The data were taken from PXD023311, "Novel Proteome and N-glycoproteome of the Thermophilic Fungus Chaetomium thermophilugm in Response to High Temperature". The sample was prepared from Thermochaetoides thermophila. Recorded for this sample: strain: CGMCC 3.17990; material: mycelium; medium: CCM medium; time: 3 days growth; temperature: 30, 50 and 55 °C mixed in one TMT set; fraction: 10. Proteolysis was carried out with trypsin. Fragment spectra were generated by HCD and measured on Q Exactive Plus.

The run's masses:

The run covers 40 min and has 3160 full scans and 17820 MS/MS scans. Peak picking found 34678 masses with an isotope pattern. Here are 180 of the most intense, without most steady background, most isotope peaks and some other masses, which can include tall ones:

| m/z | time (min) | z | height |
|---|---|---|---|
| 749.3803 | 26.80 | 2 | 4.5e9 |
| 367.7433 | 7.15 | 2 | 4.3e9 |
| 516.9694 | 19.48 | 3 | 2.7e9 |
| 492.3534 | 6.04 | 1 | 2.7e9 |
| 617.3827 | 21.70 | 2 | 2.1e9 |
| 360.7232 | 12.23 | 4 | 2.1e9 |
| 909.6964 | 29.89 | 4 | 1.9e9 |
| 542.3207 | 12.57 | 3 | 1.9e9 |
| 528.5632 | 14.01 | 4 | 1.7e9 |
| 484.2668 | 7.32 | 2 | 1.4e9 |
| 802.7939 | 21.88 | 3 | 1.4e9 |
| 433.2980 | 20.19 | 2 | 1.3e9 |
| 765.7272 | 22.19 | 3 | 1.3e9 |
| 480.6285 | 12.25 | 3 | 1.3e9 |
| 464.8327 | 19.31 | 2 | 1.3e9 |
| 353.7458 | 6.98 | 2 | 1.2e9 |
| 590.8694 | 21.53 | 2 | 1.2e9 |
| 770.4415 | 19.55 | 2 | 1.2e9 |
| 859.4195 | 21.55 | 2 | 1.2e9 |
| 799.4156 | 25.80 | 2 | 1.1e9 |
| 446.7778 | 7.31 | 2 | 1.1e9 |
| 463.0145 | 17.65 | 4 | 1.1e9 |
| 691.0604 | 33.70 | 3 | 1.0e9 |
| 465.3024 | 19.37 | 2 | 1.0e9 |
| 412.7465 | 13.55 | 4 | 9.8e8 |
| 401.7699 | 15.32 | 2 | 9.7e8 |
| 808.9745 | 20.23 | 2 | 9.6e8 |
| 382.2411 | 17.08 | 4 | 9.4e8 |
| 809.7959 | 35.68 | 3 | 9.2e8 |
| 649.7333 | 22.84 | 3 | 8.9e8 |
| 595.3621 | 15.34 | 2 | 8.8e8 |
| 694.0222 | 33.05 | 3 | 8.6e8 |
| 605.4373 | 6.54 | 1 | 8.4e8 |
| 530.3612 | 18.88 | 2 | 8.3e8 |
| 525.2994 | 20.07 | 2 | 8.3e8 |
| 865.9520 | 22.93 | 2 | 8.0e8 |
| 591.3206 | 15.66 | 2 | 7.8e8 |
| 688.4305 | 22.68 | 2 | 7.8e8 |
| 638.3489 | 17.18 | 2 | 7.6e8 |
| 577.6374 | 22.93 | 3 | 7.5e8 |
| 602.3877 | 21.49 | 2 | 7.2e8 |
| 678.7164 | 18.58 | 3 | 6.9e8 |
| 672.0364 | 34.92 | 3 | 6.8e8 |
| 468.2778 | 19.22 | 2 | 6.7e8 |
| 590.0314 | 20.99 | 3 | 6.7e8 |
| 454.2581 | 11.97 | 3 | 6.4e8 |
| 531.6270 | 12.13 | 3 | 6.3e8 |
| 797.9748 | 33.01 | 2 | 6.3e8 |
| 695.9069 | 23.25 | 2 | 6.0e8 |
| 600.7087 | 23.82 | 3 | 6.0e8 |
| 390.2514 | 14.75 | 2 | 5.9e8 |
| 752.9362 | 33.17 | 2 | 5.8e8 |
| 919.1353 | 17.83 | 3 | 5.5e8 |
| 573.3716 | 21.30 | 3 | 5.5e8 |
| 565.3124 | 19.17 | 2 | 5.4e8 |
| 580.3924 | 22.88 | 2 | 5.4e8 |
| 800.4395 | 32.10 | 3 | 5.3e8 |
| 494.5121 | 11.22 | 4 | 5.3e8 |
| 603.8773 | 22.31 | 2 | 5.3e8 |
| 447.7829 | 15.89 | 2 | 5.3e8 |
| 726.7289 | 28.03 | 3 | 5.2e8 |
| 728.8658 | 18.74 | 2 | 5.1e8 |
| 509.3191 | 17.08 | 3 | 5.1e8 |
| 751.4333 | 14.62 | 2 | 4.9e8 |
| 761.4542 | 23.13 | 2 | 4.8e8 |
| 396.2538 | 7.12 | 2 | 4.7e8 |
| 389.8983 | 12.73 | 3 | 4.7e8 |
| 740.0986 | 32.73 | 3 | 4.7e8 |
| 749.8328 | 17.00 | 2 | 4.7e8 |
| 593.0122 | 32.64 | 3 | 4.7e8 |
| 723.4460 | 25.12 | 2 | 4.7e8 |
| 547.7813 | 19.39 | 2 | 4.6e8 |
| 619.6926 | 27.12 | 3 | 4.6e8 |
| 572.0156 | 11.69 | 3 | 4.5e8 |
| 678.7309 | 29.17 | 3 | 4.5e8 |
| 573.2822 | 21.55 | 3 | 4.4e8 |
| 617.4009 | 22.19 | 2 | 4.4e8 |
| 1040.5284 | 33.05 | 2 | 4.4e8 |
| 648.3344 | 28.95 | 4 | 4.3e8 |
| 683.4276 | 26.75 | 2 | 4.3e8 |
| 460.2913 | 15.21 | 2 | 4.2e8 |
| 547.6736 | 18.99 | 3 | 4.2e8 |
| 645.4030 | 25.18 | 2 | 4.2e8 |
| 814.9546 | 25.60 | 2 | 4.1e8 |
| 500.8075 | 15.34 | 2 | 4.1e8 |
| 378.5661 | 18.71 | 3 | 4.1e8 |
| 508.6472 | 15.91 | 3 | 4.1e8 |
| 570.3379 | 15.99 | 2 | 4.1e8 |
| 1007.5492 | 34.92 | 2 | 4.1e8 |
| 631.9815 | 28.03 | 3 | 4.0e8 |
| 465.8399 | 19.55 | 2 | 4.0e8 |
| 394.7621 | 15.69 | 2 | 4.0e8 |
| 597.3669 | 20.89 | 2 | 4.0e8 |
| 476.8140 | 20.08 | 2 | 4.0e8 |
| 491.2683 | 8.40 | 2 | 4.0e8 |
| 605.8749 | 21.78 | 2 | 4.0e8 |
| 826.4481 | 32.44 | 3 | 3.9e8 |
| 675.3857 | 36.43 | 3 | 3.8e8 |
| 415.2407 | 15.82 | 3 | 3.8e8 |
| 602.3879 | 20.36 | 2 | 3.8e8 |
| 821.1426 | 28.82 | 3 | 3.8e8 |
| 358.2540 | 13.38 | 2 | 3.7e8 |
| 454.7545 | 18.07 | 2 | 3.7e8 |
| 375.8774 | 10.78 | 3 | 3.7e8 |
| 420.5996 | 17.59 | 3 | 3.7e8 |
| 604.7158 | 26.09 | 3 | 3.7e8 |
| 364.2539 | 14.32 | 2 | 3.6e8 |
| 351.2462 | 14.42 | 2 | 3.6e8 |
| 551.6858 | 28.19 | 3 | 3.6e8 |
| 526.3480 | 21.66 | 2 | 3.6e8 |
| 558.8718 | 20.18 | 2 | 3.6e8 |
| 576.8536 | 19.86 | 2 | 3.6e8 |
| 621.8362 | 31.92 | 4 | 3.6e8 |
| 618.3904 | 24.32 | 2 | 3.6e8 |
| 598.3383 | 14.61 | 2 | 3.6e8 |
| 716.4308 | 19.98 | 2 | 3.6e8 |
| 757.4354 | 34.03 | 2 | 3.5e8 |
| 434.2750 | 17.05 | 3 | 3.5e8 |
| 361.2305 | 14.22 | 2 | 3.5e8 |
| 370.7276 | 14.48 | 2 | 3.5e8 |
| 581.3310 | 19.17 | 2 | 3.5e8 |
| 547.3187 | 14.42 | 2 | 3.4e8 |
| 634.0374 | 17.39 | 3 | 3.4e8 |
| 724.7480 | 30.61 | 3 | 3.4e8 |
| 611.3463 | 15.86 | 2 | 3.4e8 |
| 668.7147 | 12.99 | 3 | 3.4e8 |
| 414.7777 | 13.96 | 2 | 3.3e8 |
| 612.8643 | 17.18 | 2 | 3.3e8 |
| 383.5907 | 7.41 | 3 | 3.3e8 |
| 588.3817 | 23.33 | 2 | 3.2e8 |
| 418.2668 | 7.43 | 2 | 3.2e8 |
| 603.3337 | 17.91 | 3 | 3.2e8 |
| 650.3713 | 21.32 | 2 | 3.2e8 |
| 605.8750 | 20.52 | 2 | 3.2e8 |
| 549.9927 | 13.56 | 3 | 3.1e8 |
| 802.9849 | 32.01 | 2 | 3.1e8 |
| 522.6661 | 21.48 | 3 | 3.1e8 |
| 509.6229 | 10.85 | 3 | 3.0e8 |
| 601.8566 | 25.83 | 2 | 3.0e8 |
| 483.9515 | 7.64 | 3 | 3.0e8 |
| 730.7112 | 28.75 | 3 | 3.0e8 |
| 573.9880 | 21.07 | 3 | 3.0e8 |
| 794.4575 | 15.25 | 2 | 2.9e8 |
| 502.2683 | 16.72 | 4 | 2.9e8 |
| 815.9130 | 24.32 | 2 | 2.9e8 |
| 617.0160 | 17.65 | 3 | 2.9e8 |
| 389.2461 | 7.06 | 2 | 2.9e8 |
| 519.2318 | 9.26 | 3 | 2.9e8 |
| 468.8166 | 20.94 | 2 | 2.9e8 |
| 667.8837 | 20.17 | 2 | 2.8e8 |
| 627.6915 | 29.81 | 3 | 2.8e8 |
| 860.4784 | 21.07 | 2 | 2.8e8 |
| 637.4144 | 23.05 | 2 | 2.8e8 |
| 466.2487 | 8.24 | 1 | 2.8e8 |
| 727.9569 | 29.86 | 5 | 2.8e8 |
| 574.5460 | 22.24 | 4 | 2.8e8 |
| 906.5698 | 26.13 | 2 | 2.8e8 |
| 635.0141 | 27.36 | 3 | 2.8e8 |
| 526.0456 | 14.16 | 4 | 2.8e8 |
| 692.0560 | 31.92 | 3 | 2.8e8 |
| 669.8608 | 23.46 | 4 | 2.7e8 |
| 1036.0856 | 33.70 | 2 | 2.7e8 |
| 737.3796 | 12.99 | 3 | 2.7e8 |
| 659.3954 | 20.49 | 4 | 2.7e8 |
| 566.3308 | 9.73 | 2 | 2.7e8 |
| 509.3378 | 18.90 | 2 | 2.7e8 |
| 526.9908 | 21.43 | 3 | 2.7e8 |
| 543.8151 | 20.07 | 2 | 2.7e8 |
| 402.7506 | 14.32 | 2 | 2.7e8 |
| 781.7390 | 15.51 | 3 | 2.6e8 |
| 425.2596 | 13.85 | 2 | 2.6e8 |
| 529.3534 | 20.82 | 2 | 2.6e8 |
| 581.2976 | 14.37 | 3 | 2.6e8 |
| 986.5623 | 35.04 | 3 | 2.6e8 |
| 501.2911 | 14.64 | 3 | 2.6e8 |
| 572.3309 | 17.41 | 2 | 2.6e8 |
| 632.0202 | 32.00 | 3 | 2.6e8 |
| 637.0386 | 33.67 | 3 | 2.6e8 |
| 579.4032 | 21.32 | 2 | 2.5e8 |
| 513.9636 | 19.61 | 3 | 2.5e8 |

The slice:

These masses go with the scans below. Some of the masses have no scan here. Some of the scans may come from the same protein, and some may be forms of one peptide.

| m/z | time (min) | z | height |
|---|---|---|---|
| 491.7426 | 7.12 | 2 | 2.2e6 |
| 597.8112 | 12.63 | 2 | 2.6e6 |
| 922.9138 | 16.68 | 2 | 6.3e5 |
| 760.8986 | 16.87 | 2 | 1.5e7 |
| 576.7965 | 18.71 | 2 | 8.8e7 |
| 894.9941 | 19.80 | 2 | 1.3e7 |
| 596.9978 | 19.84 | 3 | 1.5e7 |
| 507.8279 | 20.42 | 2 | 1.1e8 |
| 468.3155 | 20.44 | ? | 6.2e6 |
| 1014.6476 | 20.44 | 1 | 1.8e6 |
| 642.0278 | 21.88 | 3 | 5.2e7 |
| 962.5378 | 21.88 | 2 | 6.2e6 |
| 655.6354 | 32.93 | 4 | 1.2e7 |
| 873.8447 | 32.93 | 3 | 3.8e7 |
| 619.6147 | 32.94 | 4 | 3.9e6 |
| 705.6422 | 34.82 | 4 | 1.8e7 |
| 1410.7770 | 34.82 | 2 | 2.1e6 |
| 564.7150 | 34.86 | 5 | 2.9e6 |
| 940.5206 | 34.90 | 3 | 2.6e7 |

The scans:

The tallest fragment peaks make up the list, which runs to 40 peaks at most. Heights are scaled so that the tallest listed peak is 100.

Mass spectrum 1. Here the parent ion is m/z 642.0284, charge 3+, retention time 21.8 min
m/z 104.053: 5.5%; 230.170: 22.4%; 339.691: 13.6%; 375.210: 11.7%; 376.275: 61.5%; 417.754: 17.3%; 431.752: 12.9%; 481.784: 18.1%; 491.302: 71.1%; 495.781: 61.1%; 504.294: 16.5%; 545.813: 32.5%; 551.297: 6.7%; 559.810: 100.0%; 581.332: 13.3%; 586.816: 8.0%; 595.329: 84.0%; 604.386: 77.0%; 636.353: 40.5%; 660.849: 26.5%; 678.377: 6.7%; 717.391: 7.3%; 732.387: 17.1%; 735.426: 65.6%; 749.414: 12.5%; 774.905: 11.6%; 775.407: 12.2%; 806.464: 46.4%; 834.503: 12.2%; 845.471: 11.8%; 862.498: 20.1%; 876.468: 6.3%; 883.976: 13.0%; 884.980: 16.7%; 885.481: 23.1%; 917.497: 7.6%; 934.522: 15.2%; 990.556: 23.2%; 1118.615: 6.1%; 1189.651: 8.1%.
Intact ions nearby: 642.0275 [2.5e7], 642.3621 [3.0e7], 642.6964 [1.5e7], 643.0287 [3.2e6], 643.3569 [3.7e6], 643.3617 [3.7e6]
Fragment matches: 104.05 = imm(M), 230.17 = intact tag, 339.69 = b3++, 375.21 = b4++, 376.28 = y1, 431.75 = b5++, 491.30 = y2, 495.78 = b6++, 551.30 = b7-NH3++, 559.81 = b7++, 586.82 = b8-NH3++, 595.33 = b8++, 604.39 = y3, 636.35 = precursor-NH3+++, 660.85 = b9++, 678.38 = b3, 717.39 = b10++, 732.39 = b4-NH3, 735.43 = y4, 749.41 = b4, 774.91 = b11++, 775.41 = b11++ isotope, 806.46 = y5, 834.50 = a5, 845.47 = b5-NH3, 862.50 = b5, 917.50 = y6-NH3, 934.52 = y6, 990.56 = b6, 1118.62 = b7, 1189.65 = b8
Proposed sequence: (+229.16)-RYEAIQQAMLDK(+229.16)
Posterior probability: 0.99
Protein: V-type proton ATPase catalytic subunit A (CTHT_0027860, G0S792, Chaetomium thermophilum)

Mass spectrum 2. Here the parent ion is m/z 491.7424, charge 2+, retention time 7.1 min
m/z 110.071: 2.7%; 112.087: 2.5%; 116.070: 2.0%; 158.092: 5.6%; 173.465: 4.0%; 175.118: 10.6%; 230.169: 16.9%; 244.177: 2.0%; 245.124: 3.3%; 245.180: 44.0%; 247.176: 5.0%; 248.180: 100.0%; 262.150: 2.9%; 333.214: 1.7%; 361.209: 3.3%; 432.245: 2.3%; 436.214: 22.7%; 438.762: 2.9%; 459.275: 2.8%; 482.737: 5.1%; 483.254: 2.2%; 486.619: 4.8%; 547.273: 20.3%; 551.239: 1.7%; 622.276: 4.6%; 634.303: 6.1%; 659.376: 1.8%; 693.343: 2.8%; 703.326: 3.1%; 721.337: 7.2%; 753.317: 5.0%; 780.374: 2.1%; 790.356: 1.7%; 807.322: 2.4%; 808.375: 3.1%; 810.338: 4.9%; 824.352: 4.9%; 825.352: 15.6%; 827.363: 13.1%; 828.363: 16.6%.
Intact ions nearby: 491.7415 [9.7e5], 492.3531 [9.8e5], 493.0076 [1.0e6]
Fragment matches: 112.09 = imm(R-NH3), 158.09 = y1-NH3, 175.12 = y1, 230.17 = intact tag, 245.12 = y2-NH3, 262.15 = y2, 333.21 = a1, 361.21 = b1, 432.25 = b2, 436.21 = y4, 482.74 = precursor-H2O++, 547.27 = b3, 551.24 = y5, 622.28 = y6, 634.30 = b4, 693.34 = a5, 703.33 = b5-H2O, 721.34 = b5, 780.37 = a6, 790.36 = b6-H2O, 808.38 = b6
Proposed sequence: (+229.16)-MADSSSR
Posterior probability: 0.99
Protein: V-type proton ATPase catalytic subunit A (CTHT_0027860, G0S792, Chaetomium thermophilum)

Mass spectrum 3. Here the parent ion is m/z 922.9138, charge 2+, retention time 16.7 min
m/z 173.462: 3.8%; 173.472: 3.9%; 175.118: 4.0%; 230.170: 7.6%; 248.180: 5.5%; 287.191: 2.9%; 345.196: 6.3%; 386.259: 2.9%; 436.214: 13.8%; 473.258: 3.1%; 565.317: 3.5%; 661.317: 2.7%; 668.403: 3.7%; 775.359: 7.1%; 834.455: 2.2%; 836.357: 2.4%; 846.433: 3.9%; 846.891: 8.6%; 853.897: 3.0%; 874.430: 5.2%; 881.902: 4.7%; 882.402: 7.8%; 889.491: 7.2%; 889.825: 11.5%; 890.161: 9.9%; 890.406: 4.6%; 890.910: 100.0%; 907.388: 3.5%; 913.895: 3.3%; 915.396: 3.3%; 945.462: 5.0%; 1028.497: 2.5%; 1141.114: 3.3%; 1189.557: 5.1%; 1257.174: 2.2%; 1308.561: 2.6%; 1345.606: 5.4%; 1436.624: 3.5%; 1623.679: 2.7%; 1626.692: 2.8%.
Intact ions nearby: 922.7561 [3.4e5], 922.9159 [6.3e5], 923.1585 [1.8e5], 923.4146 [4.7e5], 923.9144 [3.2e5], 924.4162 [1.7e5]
Fragment matches: 175.12 = y1, 230.17 = intact tag, 345.20 = b1, 436.21 = y4, 473.26 = b2, 661.32 = b4, 775.36 = b5, 836.36 = y8-CH4SO, 846.43 = a6, 874.43 = b6, 890.91 = precursor-CH4SO++, 907.39 = y9-CH4SO, 913.90 = precursor-H2O++, 945.46 = b7, 1028.50 = b8-CH4SO, 1308.56 = y13-CH4SO, 1345.61 = b11-CH4SO, 1436.62 = y14-CH4SO
Proposed sequence: (+229.16)-DQGMNVAM(+15.99)MADSSSR
Posterior probability: 0.45
Other possibilities: (+229.16)-DQGMNVAMM(+15.99)ADSSSR [0.45]
The peaks do not settle the modification site.
Protein: V-type proton ATPase catalytic subunit A (CTHT_0027860, G0S792, Chaetomium thermophilum)

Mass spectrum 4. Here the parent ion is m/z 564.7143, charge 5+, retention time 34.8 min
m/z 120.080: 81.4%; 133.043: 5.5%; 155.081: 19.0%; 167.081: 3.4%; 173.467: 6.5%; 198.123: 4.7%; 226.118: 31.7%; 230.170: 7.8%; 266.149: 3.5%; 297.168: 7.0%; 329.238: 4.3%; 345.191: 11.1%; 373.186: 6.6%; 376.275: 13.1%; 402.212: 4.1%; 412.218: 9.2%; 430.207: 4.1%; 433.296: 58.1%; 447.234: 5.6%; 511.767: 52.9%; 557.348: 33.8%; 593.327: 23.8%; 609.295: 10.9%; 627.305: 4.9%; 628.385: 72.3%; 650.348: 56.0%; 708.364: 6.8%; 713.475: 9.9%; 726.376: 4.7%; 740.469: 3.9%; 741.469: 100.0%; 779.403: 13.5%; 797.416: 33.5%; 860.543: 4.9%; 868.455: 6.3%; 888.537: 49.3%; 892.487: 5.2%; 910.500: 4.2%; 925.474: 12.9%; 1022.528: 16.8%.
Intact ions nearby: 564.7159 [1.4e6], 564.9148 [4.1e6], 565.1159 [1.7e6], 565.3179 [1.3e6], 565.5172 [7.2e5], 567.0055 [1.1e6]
Fragment matches: 120.08 = imm(F), 133.04 = imm(C(cam)), 155.08 = internal PG, 226.12 = internal PGA, 230.17 = intact tag, 297.17 = y3++, 329.24 = b1, 373.19 = internal PGAF, 376.28 = y1, 412.22 = internal PSVQ, 430.21 = internal PGAFG, 433.30 = y2, 511.77 = y8++, 557.35 = b3, 593.33 = y3, 628.39 = b4, 650.35 = y4, 713.48 = a5, 741.47 = b5, 797.42 = y5, 860.54 = a6, 868.46 = y6, 888.54 = b6, 925.47 = y7, 1022.53 = y8
Proposed sequence: (+229.16)-VLDALFPSVQGGTVAIPGAFGC(+57.02)GK(+229.16)
Posterior probability: 0.99
Protein: V-type proton ATPase catalytic subunit A (CTHT_0027860, G0S792, Chaetomium thermophilum)

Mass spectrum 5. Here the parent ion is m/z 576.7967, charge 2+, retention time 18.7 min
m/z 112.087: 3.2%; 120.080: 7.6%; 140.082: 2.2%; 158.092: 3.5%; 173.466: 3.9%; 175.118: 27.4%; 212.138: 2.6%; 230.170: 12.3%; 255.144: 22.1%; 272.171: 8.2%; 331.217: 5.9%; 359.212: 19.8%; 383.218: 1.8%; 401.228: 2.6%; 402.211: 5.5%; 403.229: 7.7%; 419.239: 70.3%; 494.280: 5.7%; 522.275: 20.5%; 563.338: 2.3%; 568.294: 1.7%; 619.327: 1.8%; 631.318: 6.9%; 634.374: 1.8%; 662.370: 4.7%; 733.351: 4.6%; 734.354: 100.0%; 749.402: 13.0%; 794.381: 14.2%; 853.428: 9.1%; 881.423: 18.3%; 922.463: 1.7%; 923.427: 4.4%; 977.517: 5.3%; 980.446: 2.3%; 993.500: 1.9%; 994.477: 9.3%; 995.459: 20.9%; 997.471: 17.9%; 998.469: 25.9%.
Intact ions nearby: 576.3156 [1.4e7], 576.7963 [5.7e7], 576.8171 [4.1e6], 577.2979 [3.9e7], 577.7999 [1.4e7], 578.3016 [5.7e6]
Fragment matches: 112.09 = imm(R-NH3), 120.08 = imm(F), 158.09 = y1-NH3, 175.12 = y1, 230.17 = intact tag, 255.14 = y2-NH3, 272.17 = y2, 331.22 = a1, 359.21 = b1, 401.23 = y3-H2O, 402.21 = y3-NH3, 419.24 = y3, 494.28 = a2, 522.28 = b2, 619.33 = b3, 631.32 = y5, 734.35 = b4, 794.38 = y6, 853.43 = a5, 881.42 = b5
Proposed sequence: (+229.16)-EYPDFPR
Posterior probability: 0.99
Protein: V-type proton ATPase catalytic subunit A (CTHT_0027860, G0S792, Chaetomium thermophilum)
Likely also present: (+229.16)-GLYADIDR (2+), giving 403.23 = y3, 563.34 = b3, 634.37 = b4, 749.40 = b5, 977.52 = b7

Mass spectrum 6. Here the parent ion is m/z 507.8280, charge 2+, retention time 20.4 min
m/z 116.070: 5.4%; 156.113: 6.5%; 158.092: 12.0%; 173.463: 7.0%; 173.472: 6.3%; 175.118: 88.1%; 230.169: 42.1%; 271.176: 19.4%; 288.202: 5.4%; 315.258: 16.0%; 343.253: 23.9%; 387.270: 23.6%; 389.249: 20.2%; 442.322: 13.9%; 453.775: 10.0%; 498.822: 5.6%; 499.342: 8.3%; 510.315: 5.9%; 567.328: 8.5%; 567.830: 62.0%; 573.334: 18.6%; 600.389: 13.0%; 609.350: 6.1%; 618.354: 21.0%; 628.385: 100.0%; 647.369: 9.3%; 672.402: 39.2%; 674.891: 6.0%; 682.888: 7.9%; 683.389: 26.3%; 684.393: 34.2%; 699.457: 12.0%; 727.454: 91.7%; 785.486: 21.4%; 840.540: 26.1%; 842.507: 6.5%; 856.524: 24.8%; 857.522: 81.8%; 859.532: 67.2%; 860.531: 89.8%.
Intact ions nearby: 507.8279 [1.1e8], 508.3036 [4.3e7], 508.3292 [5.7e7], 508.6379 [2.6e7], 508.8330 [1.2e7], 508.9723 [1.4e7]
Fragment matches: 158.09 = y1-NH3, 175.12 = y1, 230.17 = intact tag, 271.18 = y2-NH3, 288.20 = y2, 315.26 = a1, 343.25 = b1, 387.27 = y3, 442.32 = b2, 498.82 = precursor-H2O++, 499.34 = b3, 573.33 = y5, 600.39 = a4, 628.39 = b4, 672.40 = y6, 699.46 = a5, 727.45 = b5, 840.54 = b6
Proposed sequence: (+229.16)-LVGEVIR
Posterior probability: 0.98
Protein: V-type proton ATPase catalytic subunit A (CTHT_0027860, G0S792, Chaetomium thermophilum)

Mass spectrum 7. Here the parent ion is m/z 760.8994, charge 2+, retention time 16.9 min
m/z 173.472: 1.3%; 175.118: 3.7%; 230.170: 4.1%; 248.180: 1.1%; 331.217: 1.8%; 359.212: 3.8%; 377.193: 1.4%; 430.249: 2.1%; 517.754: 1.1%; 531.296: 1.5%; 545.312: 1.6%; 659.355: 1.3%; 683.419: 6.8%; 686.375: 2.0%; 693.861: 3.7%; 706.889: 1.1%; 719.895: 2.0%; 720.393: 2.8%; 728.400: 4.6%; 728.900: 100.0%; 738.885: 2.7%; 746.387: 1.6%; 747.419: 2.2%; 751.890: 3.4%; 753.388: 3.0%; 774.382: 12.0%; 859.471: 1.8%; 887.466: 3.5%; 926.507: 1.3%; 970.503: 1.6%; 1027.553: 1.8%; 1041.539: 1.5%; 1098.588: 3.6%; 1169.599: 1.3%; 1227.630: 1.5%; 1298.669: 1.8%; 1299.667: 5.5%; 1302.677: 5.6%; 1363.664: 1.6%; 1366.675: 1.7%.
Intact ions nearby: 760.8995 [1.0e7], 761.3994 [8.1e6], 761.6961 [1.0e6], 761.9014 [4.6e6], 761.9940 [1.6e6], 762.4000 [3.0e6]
Fragment matches: 175.12 = y1, 230.17 = intact tag, 331.22 = a1, 359.21 = b1, 430.25 = b2, 531.30 = b3, 659.36 = b4, 683.42 = y6-CH4SO, 728.90 = precursor-CH4SO++, 746.39 = a5, 747.42 = y6, 751.89 = precursor-H2O++, 774.38 = b5, 859.47 = a6, 887.47 = b6, 926.51 = y8-CH4SO, 970.50 = b7-CH4SO, 1027.55 = y9-CH4SO, 1041.54 = b8-CH4SO, 1098.59 = y10-CH4SO, 1169.60 = b9-CH4SO
Proposed sequence: (+229.16)-EATQDLM(+15.99)AQLR
Posterior probability: 0.99
Protein: V-type proton ATPase catalytic subunit A (CTHT_0027860, G0S792, Chaetomium thermophilum)

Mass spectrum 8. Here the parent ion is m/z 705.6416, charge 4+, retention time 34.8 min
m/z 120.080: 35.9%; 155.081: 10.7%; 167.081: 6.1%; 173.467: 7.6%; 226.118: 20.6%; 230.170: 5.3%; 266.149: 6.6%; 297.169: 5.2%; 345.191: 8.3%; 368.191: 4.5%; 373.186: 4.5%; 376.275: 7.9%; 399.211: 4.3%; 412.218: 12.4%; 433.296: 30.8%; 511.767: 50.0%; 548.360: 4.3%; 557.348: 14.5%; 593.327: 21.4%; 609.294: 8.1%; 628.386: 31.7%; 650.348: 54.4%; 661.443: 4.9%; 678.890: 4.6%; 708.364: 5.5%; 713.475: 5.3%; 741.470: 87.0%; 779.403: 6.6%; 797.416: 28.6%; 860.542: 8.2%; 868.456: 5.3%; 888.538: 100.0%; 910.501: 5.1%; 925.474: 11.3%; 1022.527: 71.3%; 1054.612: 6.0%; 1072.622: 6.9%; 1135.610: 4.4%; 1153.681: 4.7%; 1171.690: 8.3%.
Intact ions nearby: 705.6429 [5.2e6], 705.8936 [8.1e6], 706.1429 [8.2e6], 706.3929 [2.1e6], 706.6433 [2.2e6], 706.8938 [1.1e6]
Same neutral mass as scan 4, in a different charge state and at about the same time. Recurring here: scan 4's y3, y3++, y4, y5, y6, y7, y8 and y8++.
Fragment matches: 120.08 = imm(F), 155.08 = internal PG, 226.12 = internal PGA, 230.17 = intact tag, 297.17 = y3++, 373.19 = internal PGAF, 376.28 = y1, 399.21 = y5++, 412.22 = internal PSVQ, 433.30 = y2, 511.77 = y8++, 557.35 = b3, 593.33 = y3, 628.39 = b4, 650.35 = y4, 713.48 = a5, 741.47 = b5, 797.42 = y5, 860.54 = a6, 868.46 = y6, 888.54 = b6, 925.47 = y7, 1022.53 = y8, 1054.61 = b8-H2O, 1072.62 = b8, 1135.61 = y9, 1153.68 = b9-H2O, 1171.69 = b9
Proposed sequence: (+229.16)-VLDALFPSVQGGTVAIPGAFGC(+57.02)GK(+229.16)
Posterior probability: 0.99
Protein: V-type proton ATPase catalytic subunit A (CTHT_0027860, G0S792, Chaetomium thermophilum)

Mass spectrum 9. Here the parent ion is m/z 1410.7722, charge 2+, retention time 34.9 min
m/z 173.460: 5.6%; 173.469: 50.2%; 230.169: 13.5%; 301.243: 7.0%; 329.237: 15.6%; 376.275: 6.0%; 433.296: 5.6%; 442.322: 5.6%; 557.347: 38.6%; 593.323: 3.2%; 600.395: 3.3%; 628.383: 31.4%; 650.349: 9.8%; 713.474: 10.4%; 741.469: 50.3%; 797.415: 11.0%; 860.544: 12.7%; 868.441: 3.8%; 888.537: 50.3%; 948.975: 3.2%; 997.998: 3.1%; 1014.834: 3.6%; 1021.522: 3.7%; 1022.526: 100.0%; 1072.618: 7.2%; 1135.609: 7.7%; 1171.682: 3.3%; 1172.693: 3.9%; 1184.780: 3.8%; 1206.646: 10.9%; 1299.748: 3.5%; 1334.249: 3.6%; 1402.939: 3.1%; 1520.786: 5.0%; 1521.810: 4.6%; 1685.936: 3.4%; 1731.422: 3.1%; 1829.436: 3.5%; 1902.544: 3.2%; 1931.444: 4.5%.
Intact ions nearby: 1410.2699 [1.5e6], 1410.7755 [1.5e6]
Fragment matches: 230.17 = intact tag, 301.24 = a1, 329.24 = b1, 376.28 = y1, 433.30 = y2, 442.32 = b2, 557.35 = b3, 593.32 = y3, 628.38 = b4, 650.35 = y4, 713.47 = a5, 741.47 = b5, 797.42 = y5, 860.54 = a6, 888.54 = b6, 1022.53 = y8, 1072.62 = b8, 1135.61 = y9, 1171.68 = b9, 1172.69 = b9 isotope, 1206.65 = y10, 1299.75 = b10
Proposed sequence: (+229.16)-VLDALFPSVQGGTVAIPGAFGC(+57.02)GK(+229.16) picked at isotope +1
Posterior probability: 0.85
Other possibilities: (+229.16)-VLDALFPSVQ(+0.98)GGTVAIPGAFGC(+57.02)GK(+229.16) [0.10]
The extra dalton could be deamidation or an isotope peak.
Protein: V-type proton ATPase catalytic subunit A (CTHT_0027860, G0S792, Chaetomium thermophilum)

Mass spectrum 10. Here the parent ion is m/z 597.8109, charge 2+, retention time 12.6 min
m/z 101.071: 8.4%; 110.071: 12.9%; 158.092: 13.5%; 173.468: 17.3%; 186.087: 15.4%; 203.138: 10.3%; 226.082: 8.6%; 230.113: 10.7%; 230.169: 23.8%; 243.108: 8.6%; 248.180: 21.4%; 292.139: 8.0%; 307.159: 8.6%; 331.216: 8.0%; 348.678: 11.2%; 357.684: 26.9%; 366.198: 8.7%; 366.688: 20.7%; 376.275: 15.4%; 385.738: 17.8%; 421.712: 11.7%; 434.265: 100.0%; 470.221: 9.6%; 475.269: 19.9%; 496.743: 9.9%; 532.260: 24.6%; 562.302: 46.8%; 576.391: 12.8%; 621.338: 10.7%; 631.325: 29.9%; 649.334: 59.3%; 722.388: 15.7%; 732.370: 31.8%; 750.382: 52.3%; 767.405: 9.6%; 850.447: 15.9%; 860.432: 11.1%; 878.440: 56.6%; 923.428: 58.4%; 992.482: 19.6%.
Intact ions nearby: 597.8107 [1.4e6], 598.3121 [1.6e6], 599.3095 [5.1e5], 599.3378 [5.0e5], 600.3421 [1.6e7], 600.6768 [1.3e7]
Fragment matches: 101.07 = imm(Q), 203.14 = y2, 230.17 = intact tag, 331.22 = b1, 475.27 = b3, 562.30 = b4, 621.34 = a5, 631.33 = b5-H2O, 649.33 = b5, 722.39 = a6, 732.37 = b6-H2O, 750.38 = b6, 850.45 = a7, 860.43 = b7-H2O, 878.44 = b7, 992.48 = b8
Proposed sequence: (+229.16)-TSGSSTQNAL
Posterior probability: 0.99
Protein: Cytochrome b-c1 complex subunit Rieske, mitochondrial (CTHT_0036520, G0S7E0, Chaetomium thermophilum)

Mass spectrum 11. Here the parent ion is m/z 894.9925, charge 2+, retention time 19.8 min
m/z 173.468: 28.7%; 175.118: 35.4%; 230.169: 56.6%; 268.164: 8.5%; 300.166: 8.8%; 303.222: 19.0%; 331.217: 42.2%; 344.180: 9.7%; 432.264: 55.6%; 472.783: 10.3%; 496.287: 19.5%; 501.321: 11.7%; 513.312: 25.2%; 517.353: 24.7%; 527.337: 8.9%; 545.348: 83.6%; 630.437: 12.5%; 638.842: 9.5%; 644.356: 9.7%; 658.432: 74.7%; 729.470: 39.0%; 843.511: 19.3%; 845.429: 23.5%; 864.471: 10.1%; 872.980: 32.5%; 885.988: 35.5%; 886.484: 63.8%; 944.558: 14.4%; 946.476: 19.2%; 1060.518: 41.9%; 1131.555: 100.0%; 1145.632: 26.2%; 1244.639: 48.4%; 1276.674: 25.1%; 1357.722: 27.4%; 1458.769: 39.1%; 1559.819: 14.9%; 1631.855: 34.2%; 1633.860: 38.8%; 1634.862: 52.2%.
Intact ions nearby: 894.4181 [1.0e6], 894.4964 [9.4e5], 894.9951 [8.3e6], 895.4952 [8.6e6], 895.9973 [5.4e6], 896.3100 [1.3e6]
Fragment matches: 175.12 = y1, 230.17 = intact tag, 268.16 = internal PVA, 300.17 = y3-NH3, 303.22 = a1, 331.22 = b1, 432.26 = b2, 496.29 = y5-NH3, 513.31 = y5, 517.35 = a3, 527.34 = b3-H2O, 545.35 = b3, 630.44 = a4, 644.36 = y6, 658.43 = b4, 729.47 = b5, 843.51 = b6, 845.43 = y8, 885.99 = precursor-H2O++, 886.48 = precursor-NH3++, 944.56 = b7, 946.48 = y9, 1060.52 = y10, 1131.56 = y11, 1145.63 = b9, 1244.64 = y12, 1276.67 = b10, 1357.72 = y13, 1458.77 = y14
Proposed sequence: (+229.16)-TTLIANTSNMPVAAR
Posterior probability: 0.99
Protein: V-type proton ATPase catalytic subunit A (CTHT_0027860, G0S792, Chaetomium thermophilum)

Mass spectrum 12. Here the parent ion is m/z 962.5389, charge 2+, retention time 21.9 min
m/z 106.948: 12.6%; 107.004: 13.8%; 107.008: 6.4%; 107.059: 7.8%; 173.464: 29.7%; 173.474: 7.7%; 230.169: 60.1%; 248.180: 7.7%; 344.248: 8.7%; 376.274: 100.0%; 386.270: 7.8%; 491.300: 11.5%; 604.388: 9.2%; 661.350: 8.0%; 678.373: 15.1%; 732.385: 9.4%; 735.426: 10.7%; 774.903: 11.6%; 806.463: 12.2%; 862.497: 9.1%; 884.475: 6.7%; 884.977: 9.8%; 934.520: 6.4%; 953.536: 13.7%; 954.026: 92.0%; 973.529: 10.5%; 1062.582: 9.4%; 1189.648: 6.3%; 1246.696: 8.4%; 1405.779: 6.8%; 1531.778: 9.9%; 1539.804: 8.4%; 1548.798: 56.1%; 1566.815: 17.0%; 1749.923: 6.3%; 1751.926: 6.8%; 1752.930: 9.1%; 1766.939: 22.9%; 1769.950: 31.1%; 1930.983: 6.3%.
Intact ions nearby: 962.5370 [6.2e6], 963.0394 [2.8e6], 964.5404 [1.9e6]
Same neutral mass as scan 1, at another charge and at about the same time. Shared peaks include that scan's b8, b11++, y1, y2, y3, y4, y5 and y6.
Fragment matches: 230.17 = intact tag, 376.27 = y1, 386.27 = b1, 491.30 = y2, 604.39 = y3, 661.35 = b3-NH3, 678.37 = b3, 732.39 = b4-NH3, 735.43 = y4, 774.90 = b11++, 806.46 = y5, 862.50 = b5, 934.52 = y6, 953.54 = precursor-H2O++, 954.03 = precursor-NH3++, 973.53 = b6-NH3, 1062.58 = y7, 1189.65 = b8, 1246.70 = y9, 1531.78 = b11-NH3, 1548.80 = b11
Proposed sequence: (+229.16)-RYEAIQQAMLDK(+229.16)
Posterior probability: 0.99
Protein: V-type proton ATPase catalytic subunit A (CTHT_0027860, G0S792, Chaetomium thermophilum)

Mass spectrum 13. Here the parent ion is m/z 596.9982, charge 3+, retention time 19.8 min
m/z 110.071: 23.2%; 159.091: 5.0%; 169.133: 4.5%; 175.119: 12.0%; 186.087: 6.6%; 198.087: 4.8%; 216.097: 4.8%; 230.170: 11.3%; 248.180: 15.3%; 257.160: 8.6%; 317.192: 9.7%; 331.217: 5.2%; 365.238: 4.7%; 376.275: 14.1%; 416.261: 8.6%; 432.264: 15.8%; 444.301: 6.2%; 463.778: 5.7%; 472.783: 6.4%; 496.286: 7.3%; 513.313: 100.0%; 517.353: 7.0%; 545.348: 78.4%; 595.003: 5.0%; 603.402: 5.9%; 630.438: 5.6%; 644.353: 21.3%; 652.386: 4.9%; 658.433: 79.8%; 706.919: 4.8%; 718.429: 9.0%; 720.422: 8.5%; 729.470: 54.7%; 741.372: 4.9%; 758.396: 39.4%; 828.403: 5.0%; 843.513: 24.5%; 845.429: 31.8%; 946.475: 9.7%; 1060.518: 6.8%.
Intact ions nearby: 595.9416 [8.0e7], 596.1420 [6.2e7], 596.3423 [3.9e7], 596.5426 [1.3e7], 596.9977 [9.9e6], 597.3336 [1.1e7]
Same neutral mass as scan 11, at another charge and at about the same time. The peaks in common include that scan's b5, b6, y1, y5, y6, y8, y9 and y10.
Fragment matches: 175.12 = y1, 186.09 = internal AN, 198.09 = internal NT-H2O, 216.10 = internal NT, 230.17 = intact tag, 257.16 = y5++, 317.19 = y3, 331.22 = b1, 416.26 = y4, 432.26 = b2, 496.29 = y5-NH3, 513.31 = y5, 517.35 = a3, 545.35 = b3, 630.44 = a4, 644.35 = y6, 658.43 = b4, 729.47 = b5, 741.37 = y7-NH3, 758.40 = y7, 828.40 = y8-NH3, 843.51 = b6, 845.43 = y8, 946.48 = y9, 1060.52 = y10
Proposed sequence: (+229.16)-TTLIANTSNMPVAAR
Posterior probability: 0.99
Protein: V-type proton ATPase catalytic subunit A (CTHT_0027860, G0S792, Chaetomium thermophilum)

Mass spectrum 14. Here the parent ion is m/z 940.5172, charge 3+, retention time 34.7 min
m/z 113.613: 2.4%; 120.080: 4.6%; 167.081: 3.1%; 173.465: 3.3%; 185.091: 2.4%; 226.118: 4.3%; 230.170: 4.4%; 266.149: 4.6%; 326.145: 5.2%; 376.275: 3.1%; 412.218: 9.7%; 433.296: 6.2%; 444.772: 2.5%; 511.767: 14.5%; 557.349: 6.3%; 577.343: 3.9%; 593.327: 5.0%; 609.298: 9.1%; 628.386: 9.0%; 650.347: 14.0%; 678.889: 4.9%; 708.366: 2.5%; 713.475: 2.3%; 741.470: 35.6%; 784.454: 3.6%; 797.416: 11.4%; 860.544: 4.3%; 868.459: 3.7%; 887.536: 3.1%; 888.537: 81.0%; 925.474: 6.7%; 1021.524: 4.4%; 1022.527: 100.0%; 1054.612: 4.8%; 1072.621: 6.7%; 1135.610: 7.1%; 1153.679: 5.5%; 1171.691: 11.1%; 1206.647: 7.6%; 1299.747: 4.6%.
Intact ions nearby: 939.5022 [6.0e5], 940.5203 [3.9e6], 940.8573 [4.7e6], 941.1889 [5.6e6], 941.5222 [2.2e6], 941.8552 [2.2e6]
Same neutral mass as scan 4, at another charge and at about the same time. The peaks in common include that scan's y2, y3, y4, y5, y6, y7, y8 and y8++.
Fragment matches: 120.08 = imm(F), 167.08 = internal PS-H2O, 185.09 = internal PS, 226.12 = internal PGA, 230.17 = intact tag, 376.28 = y1, 412.22 = internal PSVQ, 433.30 = y2, 511.77 = y8++, 557.35 = b3, 593.33 = y3, 628.39 = b4, 650.35 = y4, 713.48 = a5, 741.47 = b5, 797.42 = y5, 860.54 = a6, 868.46 = y6, 888.54 = b6, 925.47 = y7, 1022.53 = y8, 1054.61 = b8-H2O, 1072.62 = b8, 1135.61 = y9, 1153.68 = b9-H2O, 1171.69 = b9, 1206.65 = y10, 1299.75 = b10
Proposed sequence: (+229.16)-VLDALFPSVQGGTVAIPGAFGC(+57.02)GK(+229.16)
Posterior probability: 0.99
Protein: V-type proton ATPase catalytic subunit A (CTHT_0027860, G0S792, Chaetomium thermophilum)

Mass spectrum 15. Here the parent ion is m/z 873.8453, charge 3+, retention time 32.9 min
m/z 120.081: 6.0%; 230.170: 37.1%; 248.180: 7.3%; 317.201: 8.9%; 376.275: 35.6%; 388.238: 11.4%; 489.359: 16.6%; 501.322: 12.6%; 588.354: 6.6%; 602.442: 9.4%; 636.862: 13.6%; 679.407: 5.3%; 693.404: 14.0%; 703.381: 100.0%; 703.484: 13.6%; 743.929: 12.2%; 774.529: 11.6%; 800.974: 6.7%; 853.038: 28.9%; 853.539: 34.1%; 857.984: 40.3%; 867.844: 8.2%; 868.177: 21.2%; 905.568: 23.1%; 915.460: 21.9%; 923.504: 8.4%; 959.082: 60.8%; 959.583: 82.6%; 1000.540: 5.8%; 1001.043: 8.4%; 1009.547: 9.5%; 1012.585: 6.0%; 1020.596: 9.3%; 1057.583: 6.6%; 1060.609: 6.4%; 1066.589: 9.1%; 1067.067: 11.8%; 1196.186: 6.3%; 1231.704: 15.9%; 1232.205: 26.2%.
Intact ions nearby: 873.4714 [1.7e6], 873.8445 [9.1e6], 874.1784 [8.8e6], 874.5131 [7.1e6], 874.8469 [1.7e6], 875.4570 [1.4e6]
Fragment matches: 230.17 = intact tag, 317.20 = b1, 376.28 = y1, 388.24 = b2, 489.36 = y2, 501.32 = b3, 588.35 = b4, 602.44 = y3, 636.86 = b8++, 693.40 = b9++, 703.38 = b5, 703.48 = y4, 743.93 = b10++, 774.53 = y5, 853.04 = y11++, 853.54 = y11++ isotope, 857.98 = b12++, 867.84 = precursor-H2O+++, 868.18 = precursor-NH3+++, 905.57 = y6, 915.46 = b7, 923.50 = b13++, 959.08 = y13++, 959.58 = y13++ isotope, 1000.54 = b15-H2O++, 1001.04 = b15-H2O++ isotope, 1009.55 = b15++, 1020.60 = y7, 1057.58 = b16-NH3++
Proposed sequence: (+229.16)-SALSDPDK(+229.16)ITLDMATLIK(+229.16)
Posterior probability: 0.99
Protein: V-type proton ATPase catalytic subunit A (CTHT_0027860, G0S792, Chaetomium thermophilum)

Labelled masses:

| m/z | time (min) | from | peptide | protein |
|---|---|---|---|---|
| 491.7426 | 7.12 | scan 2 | (+229.16)-MADSSSR | V-type proton ATPase catalytic subunit A (G0S792) |
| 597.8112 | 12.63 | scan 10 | (+229.16)-TSGSSTQNAL | Cytochrome b-c1 complex subunit Rieske, mitochondrial (G0S7E0) |
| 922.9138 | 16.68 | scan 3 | (+229.16)-DQGMNVAM(+15.99)MADSSSR (site uncertain) | V-type proton ATPase catalytic subunit A (G0S792) |
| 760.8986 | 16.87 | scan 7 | (+229.16)-EATQDLM(+15.99)AQLR | V-type proton ATPase catalytic subunit A (G0S792) |
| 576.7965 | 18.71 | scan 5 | (+229.16)-EYPDFPR | V-type proton ATPase catalytic subunit A (G0S792) |
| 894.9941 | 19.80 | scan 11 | (+229.16)-TTLIANTSNMPVAAR | V-type proton ATPase catalytic subunit A (G0S792) |
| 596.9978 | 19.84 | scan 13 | (+229.16)-TTLIANTSNMPVAAR | V-type proton ATPase catalytic subunit A (G0S792) |
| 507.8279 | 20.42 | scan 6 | (+229.16)-LVGEVIR | V-type proton ATPase catalytic subunit A (G0S792) |
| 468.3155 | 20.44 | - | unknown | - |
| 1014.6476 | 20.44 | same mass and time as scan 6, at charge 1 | (+229.16)-LVGEVIR | V-type proton ATPase catalytic subunit A (G0S792) |
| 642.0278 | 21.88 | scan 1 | (+229.16)-RYEAIQQAMLDK(+229.16) | V-type proton ATPase catalytic subunit A (G0S792) |
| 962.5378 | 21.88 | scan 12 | (+229.16)-RYEAIQQAMLDK(+229.16) | V-type proton ATPase catalytic subunit A (G0S792) |
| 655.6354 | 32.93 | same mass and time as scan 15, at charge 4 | (+229.16)-SALSDPDK(+229.16)ITLDMATLIK(+229.16) | V-type proton ATPase catalytic subunit A (G0S792) |
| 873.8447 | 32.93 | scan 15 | (+229.16)-SALSDPDK(+229.16)ITLDMATLIK(+229.16) | V-type proton ATPase catalytic subunit A (G0S792) |
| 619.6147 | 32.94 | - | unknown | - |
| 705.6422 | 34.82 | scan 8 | (+229.16)-VLDALFPSVQGGTVAIPGAFGC(+57.02)GK(+229.16) | V-type proton ATPase catalytic subunit A (G0S792) |
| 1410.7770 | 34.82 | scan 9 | (+229.16)-VLDALFPSVQGGTVAIPGAFGC(+57.02)GK(+229.16) picked at isotope +1 | V-type proton ATPase catalytic subunit A (G0S792) |
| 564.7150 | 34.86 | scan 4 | (+229.16)-VLDALFPSVQGGTVAIPGAFGC(+57.02)GK(+229.16) | V-type proton ATPase catalytic subunit A (G0S792) |
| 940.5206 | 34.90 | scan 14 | (+229.16)-VLDALFPSVQGGTVAIPGAFGC(+57.02)GK(+229.16) | V-type proton ATPase catalytic subunit A (G0S792) |

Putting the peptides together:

- Scans 1, 2, 3, 4, 5, 6, 7, 8, 9, 11, 12, 13, 14 and 15: 9 peptides of V-type proton ATPase catalytic subunit A (CTHT_0027860, G0S792, Chaetomium thermophilum). These scans cover residues 249-255, 431-454, 507-521, 537-551, 666-672, 697-714, 764-774 and 791-802 of its 809 residues.